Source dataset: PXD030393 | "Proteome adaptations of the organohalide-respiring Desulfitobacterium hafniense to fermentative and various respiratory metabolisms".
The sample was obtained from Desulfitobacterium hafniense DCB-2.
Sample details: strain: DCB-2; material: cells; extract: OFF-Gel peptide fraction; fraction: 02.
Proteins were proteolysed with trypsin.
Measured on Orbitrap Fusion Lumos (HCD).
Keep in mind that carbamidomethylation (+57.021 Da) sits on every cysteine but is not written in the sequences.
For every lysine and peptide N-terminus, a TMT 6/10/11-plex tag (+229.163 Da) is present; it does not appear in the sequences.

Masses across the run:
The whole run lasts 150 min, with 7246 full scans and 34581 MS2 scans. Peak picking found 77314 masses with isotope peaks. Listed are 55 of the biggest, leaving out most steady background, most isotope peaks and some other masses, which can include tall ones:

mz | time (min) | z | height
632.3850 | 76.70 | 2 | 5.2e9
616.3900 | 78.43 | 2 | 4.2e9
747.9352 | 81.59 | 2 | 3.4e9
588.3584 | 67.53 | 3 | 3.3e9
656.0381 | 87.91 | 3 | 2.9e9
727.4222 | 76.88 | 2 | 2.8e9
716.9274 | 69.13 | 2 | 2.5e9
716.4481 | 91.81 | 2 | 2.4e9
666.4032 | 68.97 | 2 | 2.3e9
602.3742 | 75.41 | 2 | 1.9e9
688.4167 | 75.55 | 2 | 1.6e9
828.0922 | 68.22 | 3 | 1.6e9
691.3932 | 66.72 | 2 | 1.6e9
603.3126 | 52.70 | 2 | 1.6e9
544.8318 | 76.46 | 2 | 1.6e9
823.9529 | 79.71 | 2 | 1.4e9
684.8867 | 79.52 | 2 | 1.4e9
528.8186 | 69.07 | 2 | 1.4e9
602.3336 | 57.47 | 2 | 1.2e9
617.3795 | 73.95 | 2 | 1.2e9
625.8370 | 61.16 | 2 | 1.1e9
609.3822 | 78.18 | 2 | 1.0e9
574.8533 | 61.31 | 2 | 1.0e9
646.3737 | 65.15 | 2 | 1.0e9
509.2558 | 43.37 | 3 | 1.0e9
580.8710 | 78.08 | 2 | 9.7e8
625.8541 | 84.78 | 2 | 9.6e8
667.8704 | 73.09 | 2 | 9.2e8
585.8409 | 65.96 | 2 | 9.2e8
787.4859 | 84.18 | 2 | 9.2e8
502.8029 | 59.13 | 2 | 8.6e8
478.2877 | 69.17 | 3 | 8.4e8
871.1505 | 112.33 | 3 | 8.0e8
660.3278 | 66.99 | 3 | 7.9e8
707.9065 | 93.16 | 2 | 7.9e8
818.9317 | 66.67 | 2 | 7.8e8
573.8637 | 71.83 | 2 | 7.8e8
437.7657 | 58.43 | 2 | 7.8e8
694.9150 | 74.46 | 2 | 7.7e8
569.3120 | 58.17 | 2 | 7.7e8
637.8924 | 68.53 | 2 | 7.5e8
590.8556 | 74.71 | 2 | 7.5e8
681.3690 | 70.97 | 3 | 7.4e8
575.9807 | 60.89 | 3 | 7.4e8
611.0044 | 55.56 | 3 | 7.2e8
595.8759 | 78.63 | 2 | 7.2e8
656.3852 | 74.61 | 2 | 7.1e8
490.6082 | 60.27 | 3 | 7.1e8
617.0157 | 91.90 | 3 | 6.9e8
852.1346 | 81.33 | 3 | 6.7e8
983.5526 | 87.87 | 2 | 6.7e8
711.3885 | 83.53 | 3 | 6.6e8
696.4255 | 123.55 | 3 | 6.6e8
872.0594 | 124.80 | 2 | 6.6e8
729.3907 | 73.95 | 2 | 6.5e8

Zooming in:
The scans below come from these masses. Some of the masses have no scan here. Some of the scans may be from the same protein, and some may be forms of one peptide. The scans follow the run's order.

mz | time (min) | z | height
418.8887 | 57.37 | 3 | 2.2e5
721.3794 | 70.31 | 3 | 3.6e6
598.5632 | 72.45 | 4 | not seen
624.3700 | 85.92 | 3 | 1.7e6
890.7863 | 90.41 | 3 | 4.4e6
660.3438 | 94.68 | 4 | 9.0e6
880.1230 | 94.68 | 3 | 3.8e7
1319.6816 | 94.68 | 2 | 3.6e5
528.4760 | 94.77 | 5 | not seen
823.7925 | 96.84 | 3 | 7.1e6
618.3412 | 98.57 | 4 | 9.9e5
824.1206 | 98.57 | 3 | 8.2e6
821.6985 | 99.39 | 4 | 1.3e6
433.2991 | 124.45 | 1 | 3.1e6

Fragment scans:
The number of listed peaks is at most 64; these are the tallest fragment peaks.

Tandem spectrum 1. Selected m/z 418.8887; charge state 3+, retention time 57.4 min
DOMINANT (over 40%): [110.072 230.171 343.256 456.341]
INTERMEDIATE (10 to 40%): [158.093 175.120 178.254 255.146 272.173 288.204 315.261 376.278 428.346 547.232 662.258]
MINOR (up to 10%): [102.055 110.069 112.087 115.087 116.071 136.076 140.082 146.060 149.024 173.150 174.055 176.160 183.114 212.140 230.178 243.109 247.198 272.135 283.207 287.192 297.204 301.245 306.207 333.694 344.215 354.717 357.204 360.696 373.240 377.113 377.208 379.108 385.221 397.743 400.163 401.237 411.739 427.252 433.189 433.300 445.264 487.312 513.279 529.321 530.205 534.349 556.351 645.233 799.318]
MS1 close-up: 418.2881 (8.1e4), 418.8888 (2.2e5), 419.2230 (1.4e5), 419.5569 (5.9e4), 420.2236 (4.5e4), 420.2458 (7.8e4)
Best hit: LLHDN[+0.9840]CPR, 95%
Source protein: Hydrogenase (NiFe) small subunit HydA (Dhaf_2743, B8FWF7)
Matched peaks: 110.072: imm(H) | 112.087: imm(R-NH3) | 158.093: y1-NH3 | 175.120: y1 | 230.171: cleaved tag | 255.146: y2-NH3 | 272.173: y2 | 297.204: b3(2+) | 315.261: a1 | 343.256: b1 | 354.717: b4(2+) | 400.163: y6(2+) | 428.346: a2 | 456.341: b2 | 530.205: y4-NH3 | 547.232: y4 | 645.233: y5-NH3 | 662.258: y5 | 799.318: y6

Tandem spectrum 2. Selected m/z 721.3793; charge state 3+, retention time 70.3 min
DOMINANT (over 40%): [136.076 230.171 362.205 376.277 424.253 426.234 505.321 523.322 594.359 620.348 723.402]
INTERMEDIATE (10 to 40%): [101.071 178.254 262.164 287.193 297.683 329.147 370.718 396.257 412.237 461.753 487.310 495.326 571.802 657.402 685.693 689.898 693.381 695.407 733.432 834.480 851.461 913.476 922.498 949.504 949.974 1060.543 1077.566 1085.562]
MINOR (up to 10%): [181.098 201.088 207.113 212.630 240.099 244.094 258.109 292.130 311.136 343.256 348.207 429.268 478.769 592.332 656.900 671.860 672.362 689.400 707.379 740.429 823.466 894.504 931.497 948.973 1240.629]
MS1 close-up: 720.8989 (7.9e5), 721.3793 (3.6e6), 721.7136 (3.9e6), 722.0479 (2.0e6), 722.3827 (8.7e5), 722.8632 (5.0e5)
Best hit: GHVAEQAYQDTLDEK, 99%
Source protein: Hydrogenase (NiFe) small subunit HydA (Dhaf_2743, B8FWF7)
Matched peaks: 101.071: imm(Q) | 136.076: imm(Y) | 201.088: internal AE | 212.630: b2(2+) | 230.171: cleaved tag | 240.099: internal EQ-H2O | 244.094: internal QD | 258.109: internal EQ | 262.164: b3(2+) | 287.193: b1 | 292.130: internal YQ | 297.683: b4(2+) | 311.136: internal AEQ-H2O | 329.147: internal AEQ | 362.205: b5(2+) | 376.277: y1 | 396.257: a2 | 424.253: b2 | 426.234: b6(2+) | 461.753: b7(2+) | 487.310: y2-H2O | 495.326: a3 | 505.321: y2 | 523.322: b3 | 594.359: b4 | 620.348: y3 | 695.407: a5 | 723.402: b5 | 733.432: y4 | 823.466: a6 | 834.480: y5 | 851.461: b6 | 894.504: a7 | 922.498: b7 | 931.497: y6-H2O | 949.504: y6 | 1060.543: y7-NH3 | 1077.566: y7 | 1085.562: b8 | 1240.629: y8

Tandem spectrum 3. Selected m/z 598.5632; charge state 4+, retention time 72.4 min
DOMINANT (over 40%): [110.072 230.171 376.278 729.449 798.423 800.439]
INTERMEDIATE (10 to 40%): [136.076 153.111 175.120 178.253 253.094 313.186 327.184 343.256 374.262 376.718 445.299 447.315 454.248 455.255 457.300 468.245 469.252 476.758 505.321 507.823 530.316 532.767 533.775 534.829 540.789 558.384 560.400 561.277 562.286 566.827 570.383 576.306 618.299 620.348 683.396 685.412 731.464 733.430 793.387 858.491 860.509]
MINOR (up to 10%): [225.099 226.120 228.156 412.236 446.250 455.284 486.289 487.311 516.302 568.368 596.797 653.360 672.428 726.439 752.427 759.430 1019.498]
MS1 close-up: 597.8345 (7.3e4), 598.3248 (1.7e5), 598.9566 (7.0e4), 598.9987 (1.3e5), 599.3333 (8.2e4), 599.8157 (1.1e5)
Relative to scan 2, this peptide measures about 229.11 Da heavier. The peaks in common include scan 2's y1, y2, y3 and y4. Shifted by that mass, divided by the ion's charge: scan 2's b1 to 516.302 (b4 here), b2 to 653.360 (b5 here), b2(2+) to 327.184 (b5(2+) here), b3 to 752.427 (b6 here), b3(2+) to 376.718 (b6(2+) here).
Best hit: AASGHVAEQAYQDTLDEK, 99%
Source protein: Hydrogenase (NiFe) small subunit HydA (Dhaf_2743, B8FWF7)
Matched peaks: 110.072: imm(H) | 136.076: imm(Y) | 230.171: cleaved tag | 327.184: b5(2+) | 376.278: y1 | 376.718: b6(2+) | 412.236: b7(2+) | 476.758: b8(2+) | 487.311: y2-H2O | 505.321: y2 | 516.302: b4 | 540.789: b9(2+) | 576.306: b10(2+) | 620.348: y3 | 653.360: b5 | 733.430: y4 | 752.427: b6

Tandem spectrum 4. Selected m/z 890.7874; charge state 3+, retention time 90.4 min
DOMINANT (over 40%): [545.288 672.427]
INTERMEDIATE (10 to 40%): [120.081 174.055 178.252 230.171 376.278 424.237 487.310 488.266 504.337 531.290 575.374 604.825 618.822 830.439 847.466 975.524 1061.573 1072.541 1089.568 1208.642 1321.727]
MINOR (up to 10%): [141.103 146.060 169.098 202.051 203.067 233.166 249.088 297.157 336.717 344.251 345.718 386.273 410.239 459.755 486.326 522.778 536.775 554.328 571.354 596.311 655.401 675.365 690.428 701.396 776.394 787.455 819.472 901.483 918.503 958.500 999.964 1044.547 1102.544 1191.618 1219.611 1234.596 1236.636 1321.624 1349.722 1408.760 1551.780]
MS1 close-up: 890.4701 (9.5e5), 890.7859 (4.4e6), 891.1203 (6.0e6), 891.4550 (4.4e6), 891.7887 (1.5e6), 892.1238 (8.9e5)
Best hit: RGQFEAGNFLSDW[+31.9898]NDPAQK, 90%
Source protein: Hydrogenase (NiFe) small subunit HydA (Dhaf_2743, B8FWF7)
Matched peaks: 120.081: imm(F) | 141.103: internal PA-CO | 169.098: internal PA | 203.067: internal SD | 230.171: cleaved tag | 297.157: internal PAQ | 336.717: y4(2+) | 376.278: y1 | 386.273: b1 | 424.237: b5(2+) | 459.755: b6(2+) | 486.326: y2-H2O | 487.310: y2-NH3 | 488.266: b7(2+) | 504.337: y2 | 536.775: b8-NH3(2+) | 545.288: b8(2+) | 554.328: b3-NH3 | 571.354: b3 | 575.374: y3 | 618.822: b9(2+) | 655.401: y4-NH3 | 672.427: y4 | 675.365: b10(2+) | 701.396: b4-NH3 | 776.394: b12(2+) | 787.455: y5 | 819.472: a5 | 830.439: b5-NH3 | 847.466: b5 | 918.503: b6 | 958.500: b7-NH3 | 975.524: b7 | 999.964: b15(2+) | 1061.573: a8 | 1072.541: b8-NH3 | 1089.568: b8 | 1102.544: y7-NH3 | 1208.642: a9 | 1219.611: b9-NH3 | 1234.596: y8 | 1236.636: b9 | 1321.624: y9 | 1321.727: a10 | 1349.722: b10 | 1551.780: b12

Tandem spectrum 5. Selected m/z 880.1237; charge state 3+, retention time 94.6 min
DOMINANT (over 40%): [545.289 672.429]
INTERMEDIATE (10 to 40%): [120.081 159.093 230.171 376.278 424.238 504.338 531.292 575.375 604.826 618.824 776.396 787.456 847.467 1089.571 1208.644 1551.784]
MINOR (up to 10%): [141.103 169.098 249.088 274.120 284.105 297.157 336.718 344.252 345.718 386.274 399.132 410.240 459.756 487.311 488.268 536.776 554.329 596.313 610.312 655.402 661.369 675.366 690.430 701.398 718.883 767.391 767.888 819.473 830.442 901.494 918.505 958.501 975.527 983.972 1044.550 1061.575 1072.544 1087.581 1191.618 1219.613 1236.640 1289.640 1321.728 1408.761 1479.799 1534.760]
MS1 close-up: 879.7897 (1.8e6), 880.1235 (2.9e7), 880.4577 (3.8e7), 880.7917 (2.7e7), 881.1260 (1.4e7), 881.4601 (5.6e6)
Compared with scan 4, the neutral mass is about 31.99 Da lighter. The peaks in common include scan 4's b12, b12(2+), y1, y2, y3, y4, y4(2+) and y5. Moved by the same mass, divided by the ion's charge: that scan's b15(2+) to 983.972, y9 to 1289.640.
Best hit: RGQFEAGNFLSDWNDPAQK, 99%
Source protein: Hydrogenase (NiFe) small subunit HydA (Dhaf_2743, B8FWF7)
Matched peaks: 120.081: imm(F) | 141.103: internal PA-CO | 159.093: imm(W) | 169.098: internal PA | 230.171: cleaved tag | 297.157: internal PAQ | 336.718: y4(2+) | 376.278: y1 | 386.274: b1 | 424.238: b5(2+) | 459.756: b6(2+) | 487.311: y2-NH3 | 488.268: b7(2+) | 504.338: y2 | 536.776: b8-NH3(2+) | 545.289: b8(2+) | 554.329: b3-NH3 | 575.375: y3 | 610.312: b9-NH3(2+) | 618.824: b9(2+) | 655.402: y4-NH3 | 672.429: y4 | 675.366: b10(2+) | 701.398: b4-NH3 | 718.883: b11(2+) | 767.391: b12-H2O(2+) | 767.888: b12-NH3(2+) | 776.396: b12(2+) | 787.456: y5 | 819.473: a5 | 830.442: b5-NH3 | 847.467: b5 | 901.494: y6 | 918.505: b6 | 958.501: b7-NH3 | 975.527: b7 | 983.972: b15(2+) | 1061.575: a8 | 1072.544: b8-NH3 | 1087.581: y7 | 1089.571: b8 | 1208.644: a9 | 1219.613: b9-NH3 | 1236.640: b9 | 1289.640: y9 | 1534.760: b12-NH3 | 1551.784: b12

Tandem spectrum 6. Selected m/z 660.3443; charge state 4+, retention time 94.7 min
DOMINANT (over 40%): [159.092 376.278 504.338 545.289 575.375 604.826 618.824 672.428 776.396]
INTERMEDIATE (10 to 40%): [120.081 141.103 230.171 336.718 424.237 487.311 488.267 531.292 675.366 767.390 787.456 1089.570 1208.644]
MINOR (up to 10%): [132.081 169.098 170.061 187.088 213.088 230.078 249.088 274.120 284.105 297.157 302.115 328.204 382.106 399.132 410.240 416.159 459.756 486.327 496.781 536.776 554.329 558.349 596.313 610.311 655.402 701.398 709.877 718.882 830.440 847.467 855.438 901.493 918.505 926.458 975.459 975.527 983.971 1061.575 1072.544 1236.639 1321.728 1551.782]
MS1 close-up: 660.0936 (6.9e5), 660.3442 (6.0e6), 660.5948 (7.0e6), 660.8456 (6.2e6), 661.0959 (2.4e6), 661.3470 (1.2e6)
The same neutral mass as scan 5, at another charge and at about the same time. The peaks in common include scan 5's b15(2+), y1, y2, y3, y4, y4(2+), y5 and y6.
Best hit: RGQFEAGNFLSDWNDPAQK, 99%
Source protein: Hydrogenase (NiFe) small subunit HydA (Dhaf_2743, B8FWF7)
Matched peaks: 120.081: imm(F) | 141.103: internal PA-CO | 159.092: imm(W) | 169.098: internal PA | 213.088: internal DP | 230.078: internal ND | 230.171: cleaved tag | 274.120: internal DW-CO | 297.157: internal PAQ | 302.115: internal DW | 328.204: y4-NH3(2+) | 336.718: y4(2+) | 376.278: y1 | 416.159: internal DWN | 424.237: b5(2+) | 459.756: b6(2+) | 486.327: y2-H2O | 487.311: y2-NH3 | 488.267: b7(2+) | 504.338: y2 | 536.776: b8-NH3(2+) | 545.289: b8(2+) | 554.329: b3-NH3 | 558.349: y3-NH3 | 575.375: y3 | 610.311: b9-NH3(2+) | 618.824: b9(2+) | 655.402: y4-NH3 | 672.428: y4 | 675.366: b10(2+) | 701.398: b4-NH3 | 709.877: b11-H2O(2+) | 718.882: b11(2+) | 767.390: b12-H2O(2+) | 776.396: b12(2+) | 787.456: y5 | 830.440: b5-NH3 | 847.467: b5 | 901.493: y6 | 918.505: b6 | 926.458: b14(2+) | 975.459: b15-NH3(2+) | 975.527: b7 | 983.971: b15(2+) | 1061.575: a8 | 1072.544: b8-NH3 | 1089.570: b8 | 1208.644: a9 | 1236.639: b9 | 1551.782: b12

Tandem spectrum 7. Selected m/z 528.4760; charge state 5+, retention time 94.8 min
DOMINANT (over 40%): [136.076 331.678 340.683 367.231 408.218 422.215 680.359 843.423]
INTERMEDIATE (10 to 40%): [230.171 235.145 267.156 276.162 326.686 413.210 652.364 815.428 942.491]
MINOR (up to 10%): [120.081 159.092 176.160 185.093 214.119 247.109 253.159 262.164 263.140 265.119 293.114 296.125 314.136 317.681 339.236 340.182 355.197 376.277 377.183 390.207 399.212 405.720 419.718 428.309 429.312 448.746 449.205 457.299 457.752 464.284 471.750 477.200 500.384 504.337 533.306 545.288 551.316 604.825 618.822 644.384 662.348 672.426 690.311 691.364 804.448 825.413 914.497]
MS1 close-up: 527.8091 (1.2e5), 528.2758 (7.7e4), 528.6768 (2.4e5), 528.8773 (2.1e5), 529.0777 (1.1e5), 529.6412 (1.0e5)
Same neutral mass as scan 6, in a different charge state and at about the same time. Recurring here: scan 6's b8(2+), b9(2+), y1, y2 and y4.
Best hit: RGQFEAGNFLSDWNDPAQK, 90%
Source protein: Hydrogenase (NiFe) small subunit HydA (Dhaf_2743, B8FWF7)
Matched peaks: 120.081: imm(F) | 159.092: imm(W) | 230.171: cleaved tag | 376.277: y1 | 504.337: y2 | 545.288: b8(2+) | 618.822: b9(2+) | 672.426: y4

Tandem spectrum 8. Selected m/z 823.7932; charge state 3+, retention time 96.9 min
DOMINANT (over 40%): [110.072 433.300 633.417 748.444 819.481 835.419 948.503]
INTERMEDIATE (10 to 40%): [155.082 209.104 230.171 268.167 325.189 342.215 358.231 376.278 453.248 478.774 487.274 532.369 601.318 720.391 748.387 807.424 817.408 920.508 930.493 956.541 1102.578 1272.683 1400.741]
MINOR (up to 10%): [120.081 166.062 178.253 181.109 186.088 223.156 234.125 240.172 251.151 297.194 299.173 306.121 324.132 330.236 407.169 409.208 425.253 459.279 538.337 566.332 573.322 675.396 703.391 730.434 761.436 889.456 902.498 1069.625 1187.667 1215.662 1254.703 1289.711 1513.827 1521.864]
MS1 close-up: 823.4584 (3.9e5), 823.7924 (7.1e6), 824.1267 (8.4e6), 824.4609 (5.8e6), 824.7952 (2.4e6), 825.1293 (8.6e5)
Best hit: QENFSLPGLGQIHADTVGK, 99%
Source protein: Hydrogenase (NiFe) small subunit HydA (Dhaf_2743, B8FWF7)
Matched peaks: 110.072: imm(H) | 120.081: imm(F) | 155.082: internal PG | 181.109: internal HA-CO | 186.088: internal GQ | 209.104: internal HA | 223.156: internal IH-CO | 230.171: cleaved tag | 251.151: internal IH | 268.167: internal LPG | 299.173: internal LGQ | 324.132: internal HAD | 325.189: internal PGLG | 330.236: a1 | 358.231: b1 | 376.278: y1 | 433.300: y2 | 453.248: internal PGLGQ | 459.279: a2 | 478.774: y7(2+) | 487.274: b2 | 532.369: y3 | 566.332: internal PGLGQI | 573.322: a3 | 601.318: b3 | 633.417: y4 | 675.396: y11-H2O(2+) | 720.391: a4 | 730.434: y5-H2O | 748.387: b4 | 748.444: y5 | 761.436: y13(2+) | 807.424: a5 | 817.408: b5-H2O | 819.481: y6 | 835.419: b5 | 920.508: a6 | 930.493: b6-H2O | 948.503: b6 | 956.541: y7 | 1069.625: y8 | 1102.578: b8 | 1187.667: a9 | 1215.662: b9 | 1254.703: y10 | 1272.683: b10 | 1400.741: b11 | 1513.827: b12 | 1521.864: y13

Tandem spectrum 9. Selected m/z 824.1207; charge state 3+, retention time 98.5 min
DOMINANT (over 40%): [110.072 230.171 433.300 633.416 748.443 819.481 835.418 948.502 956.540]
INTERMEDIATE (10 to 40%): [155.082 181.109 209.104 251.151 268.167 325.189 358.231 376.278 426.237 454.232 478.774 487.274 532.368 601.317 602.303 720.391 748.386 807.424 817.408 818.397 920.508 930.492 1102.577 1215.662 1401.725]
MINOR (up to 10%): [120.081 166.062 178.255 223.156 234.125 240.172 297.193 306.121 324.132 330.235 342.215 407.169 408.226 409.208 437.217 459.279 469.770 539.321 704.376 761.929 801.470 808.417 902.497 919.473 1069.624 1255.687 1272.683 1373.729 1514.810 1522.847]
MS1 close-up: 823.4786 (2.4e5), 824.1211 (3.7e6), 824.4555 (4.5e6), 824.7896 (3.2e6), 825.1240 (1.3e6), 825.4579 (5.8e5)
Relative to scan 8, the neutral mass is about 0.98 Da heavier. Shared peaks include that scan's y2, y3, y4, y5, y6, y7, y7(2+) and y8. Moved by the same mass, divided by the ion's charge: that scan's b11 to 1401.725, b12 to 1514.810, y10 to 1255.687, y13 to 1522.847, y13(2+) to 761.929.
Best hit: QENFSLPGLGQ[+0.9840]IHADTVGK, 99%
Source protein: Hydrogenase (NiFe) small subunit HydA (Dhaf_2743, B8FWF7)
Matched peaks: 110.072: imm(H) | 120.081: imm(F) | 155.082: internal PG | 181.109: internal HA-CO | 209.104: internal HA | 223.156: internal IH-CO | 230.171: cleaved tag | 251.151: internal IH | 268.167: internal LPG | 324.132: internal HAD | 325.189: internal PGLG | 330.235: a1 | 358.231: b1 | 376.278: y1 | 433.300: y2 | 437.217: internal GQ[+0.9840]IH | 454.232: internal PGLGQ[+0.9840] | 459.279: a2 | 469.770: y7-H2O(2+) | 478.774: y7(2+) | 487.274: b2 | 532.368: y3 | 601.317: b3 | 633.416: y4 | 720.391: a4 | 748.386: b4 | 748.443: y5 | 761.929: y13(2+) | 801.470: y6-H2O | 807.424: a5 | 817.408: b5-H2O | 818.397: b5-NH3 | 819.481: y6 | 835.418: b5 | 919.473: b15(2+) | 920.508: a6 | 930.492: b6-H2O | 948.502: b6 | 956.540: y7 | 1069.624: y8 | 1102.577: b8 | 1215.662: b9 | 1255.687: y10 | 1272.683: b10 | 1373.729: a11 | 1401.725: b11 | 1514.810: b12 | 1522.847: y13

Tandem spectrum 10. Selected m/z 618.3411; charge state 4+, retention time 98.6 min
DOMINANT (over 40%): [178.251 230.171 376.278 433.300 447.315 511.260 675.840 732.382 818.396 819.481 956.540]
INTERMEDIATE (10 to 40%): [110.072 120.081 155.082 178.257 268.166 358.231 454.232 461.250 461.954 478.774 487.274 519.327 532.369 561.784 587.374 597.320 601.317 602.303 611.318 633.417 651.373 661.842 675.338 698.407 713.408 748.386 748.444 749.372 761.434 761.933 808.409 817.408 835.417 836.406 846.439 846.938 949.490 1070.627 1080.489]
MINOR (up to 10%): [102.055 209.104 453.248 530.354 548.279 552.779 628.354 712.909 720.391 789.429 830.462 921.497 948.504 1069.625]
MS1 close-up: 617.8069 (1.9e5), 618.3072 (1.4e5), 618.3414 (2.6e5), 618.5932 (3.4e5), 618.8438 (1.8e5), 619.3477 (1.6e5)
Same neutral mass as scan 9, at another charge and at about the same time. The peaks in common include that scan's y3, y4, y5, y6, y7, y7(2+), y8 and y13(2+).
Best hit: QENFSLPGLGQ[+0.9840]IHADTVGK, 65%; or QEN[+0.9840]FSLPGLGQIHADTVGK, 25%
Same sequence; the site is what is uncertain.
Source protein: Hydrogenase (NiFe) small subunit HydA (Dhaf_2743, B8FWF7)
Matched peaks (top candidate): 102.055: imm(E) | 110.072: imm(H) | 120.081: imm(F) | 155.082: internal PG | 209.104: internal HA | 230.171: cleaved tag | 268.166: internal LPG | 358.231: b1 | 376.278: y1 | 433.300: y2 | 454.232: internal PGLGQ[+0.9840] | 478.774: y7(2+) | 487.274: b2 | 532.369: y3 | 601.317: b3 | 628.354: y10(2+) | 633.417: y4 | 713.408: y12(2+) | 720.391: a4 | 748.386: b4 | 748.444: y5 | 761.933: y13(2+) | 817.408: b5-H2O | 818.396: b5-NH3 | 819.481: y6 | 835.417: b5 | 948.504: b6 | 956.540: y7 | 1069.625: y8

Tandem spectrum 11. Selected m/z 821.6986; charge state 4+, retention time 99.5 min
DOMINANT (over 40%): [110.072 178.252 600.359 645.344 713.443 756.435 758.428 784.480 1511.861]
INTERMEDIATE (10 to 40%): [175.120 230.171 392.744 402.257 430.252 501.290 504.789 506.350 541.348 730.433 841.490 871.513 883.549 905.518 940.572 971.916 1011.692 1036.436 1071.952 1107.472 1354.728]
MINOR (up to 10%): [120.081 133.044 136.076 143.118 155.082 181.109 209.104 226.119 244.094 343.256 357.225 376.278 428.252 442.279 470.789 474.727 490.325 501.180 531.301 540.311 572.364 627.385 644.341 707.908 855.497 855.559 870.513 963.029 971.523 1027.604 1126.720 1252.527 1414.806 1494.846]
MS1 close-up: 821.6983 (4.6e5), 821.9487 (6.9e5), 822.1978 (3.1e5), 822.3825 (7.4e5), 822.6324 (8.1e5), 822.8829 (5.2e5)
Best hit: AQ[+0.9840]AVIAVGSCATDGAGIPGACDIKPIGVR, 98%
Source protein: Hydrogenase (NiFe) small subunit HydA (Dhaf_2743, B8FWF7)
Matched peaks: 133.044: imm(C(cam)) | 155.082: internal PG | 175.120: y1 | 226.119: internal PGA | 230.171: cleaved tag | 244.094: internal DGA | 402.257: a2 | 430.252: b2 | 501.180: internal PGACD | 501.290: b3 | 506.350: y7(2+) | 541.348: y5 | 572.364: a4 | 600.359: b4 | 707.908: y11(2+) | 713.443: b5 | 756.435: y12(2+) | 784.480: b6 | 841.490: y14(2+) | 855.559: a7 | 883.549: b7 | 905.518: y16(2+) | 940.572: b8 | 963.029: y17(2+) | 1011.692: y7 | 1027.604: b9 | 1126.720: y8 | 1414.806: y11 | 1494.846: y12-NH3 | 1511.861: y12

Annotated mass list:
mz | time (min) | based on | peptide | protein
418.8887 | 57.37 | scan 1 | LLHDN[+0.9840]CPR | Hydrogenase (NiFe) small subunit HydA (B8FWF7)
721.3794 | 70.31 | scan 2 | GHVAEQAYQDTLDEK | Hydrogenase (NiFe) small subunit HydA (B8FWF7)
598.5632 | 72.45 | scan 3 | AASGHVAEQAYQDTLDEK | Hydrogenase (NiFe) small subunit HydA (B8FWF7)
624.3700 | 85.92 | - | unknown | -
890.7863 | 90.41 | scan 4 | RGQFEAGNFLSDW[+31.9898]NDPAQK | Hydrogenase (NiFe) small subunit HydA (B8FWF7)
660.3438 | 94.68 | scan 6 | RGQFEAGNFLSDWNDPAQK | Hydrogenase (NiFe) small subunit HydA (B8FWF7)
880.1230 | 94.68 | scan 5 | RGQFEAGNFLSDWNDPAQK | Hydrogenase (NiFe) small subunit HydA (B8FWF7)
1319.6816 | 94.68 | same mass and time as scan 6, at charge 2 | RGQFEAGNFLSDWNDPAQK | Hydrogenase (NiFe) small subunit HydA (B8FWF7)
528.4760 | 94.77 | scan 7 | RGQFEAGNFLSDWNDPAQK | Hydrogenase (NiFe) small subunit HydA (B8FWF7)
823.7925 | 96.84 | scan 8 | QENFSLPGLGQIHADTVGK | Hydrogenase (NiFe) small subunit HydA (B8FWF7)
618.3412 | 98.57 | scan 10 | QENFSLPGLGQ[+0.9840]IHADTVGK (site uncertain) | Hydrogenase (NiFe) small subunit HydA (B8FWF7)
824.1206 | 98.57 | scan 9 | QENFSLPGLGQ[+0.9840]IHADTVGK | Hydrogenase (NiFe) small subunit HydA (B8FWF7)
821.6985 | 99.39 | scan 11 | AQ[+0.9840]AVIAVGSCATDGAGIPGACDIKPIGVR | Hydrogenase (NiFe) small subunit HydA (B8FWF7)
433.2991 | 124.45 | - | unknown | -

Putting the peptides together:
- Scans 1, 2, 3, 4, 5, 6, 7, 8, 9, 10 and 11: 6 peptides of Hydrogenase (NiFe) small subunit HydA (Dhaf_2743, B8FWF7). These scans cover residues 92-109, 146-174, 228-254 and 310-328 of its 362 residues.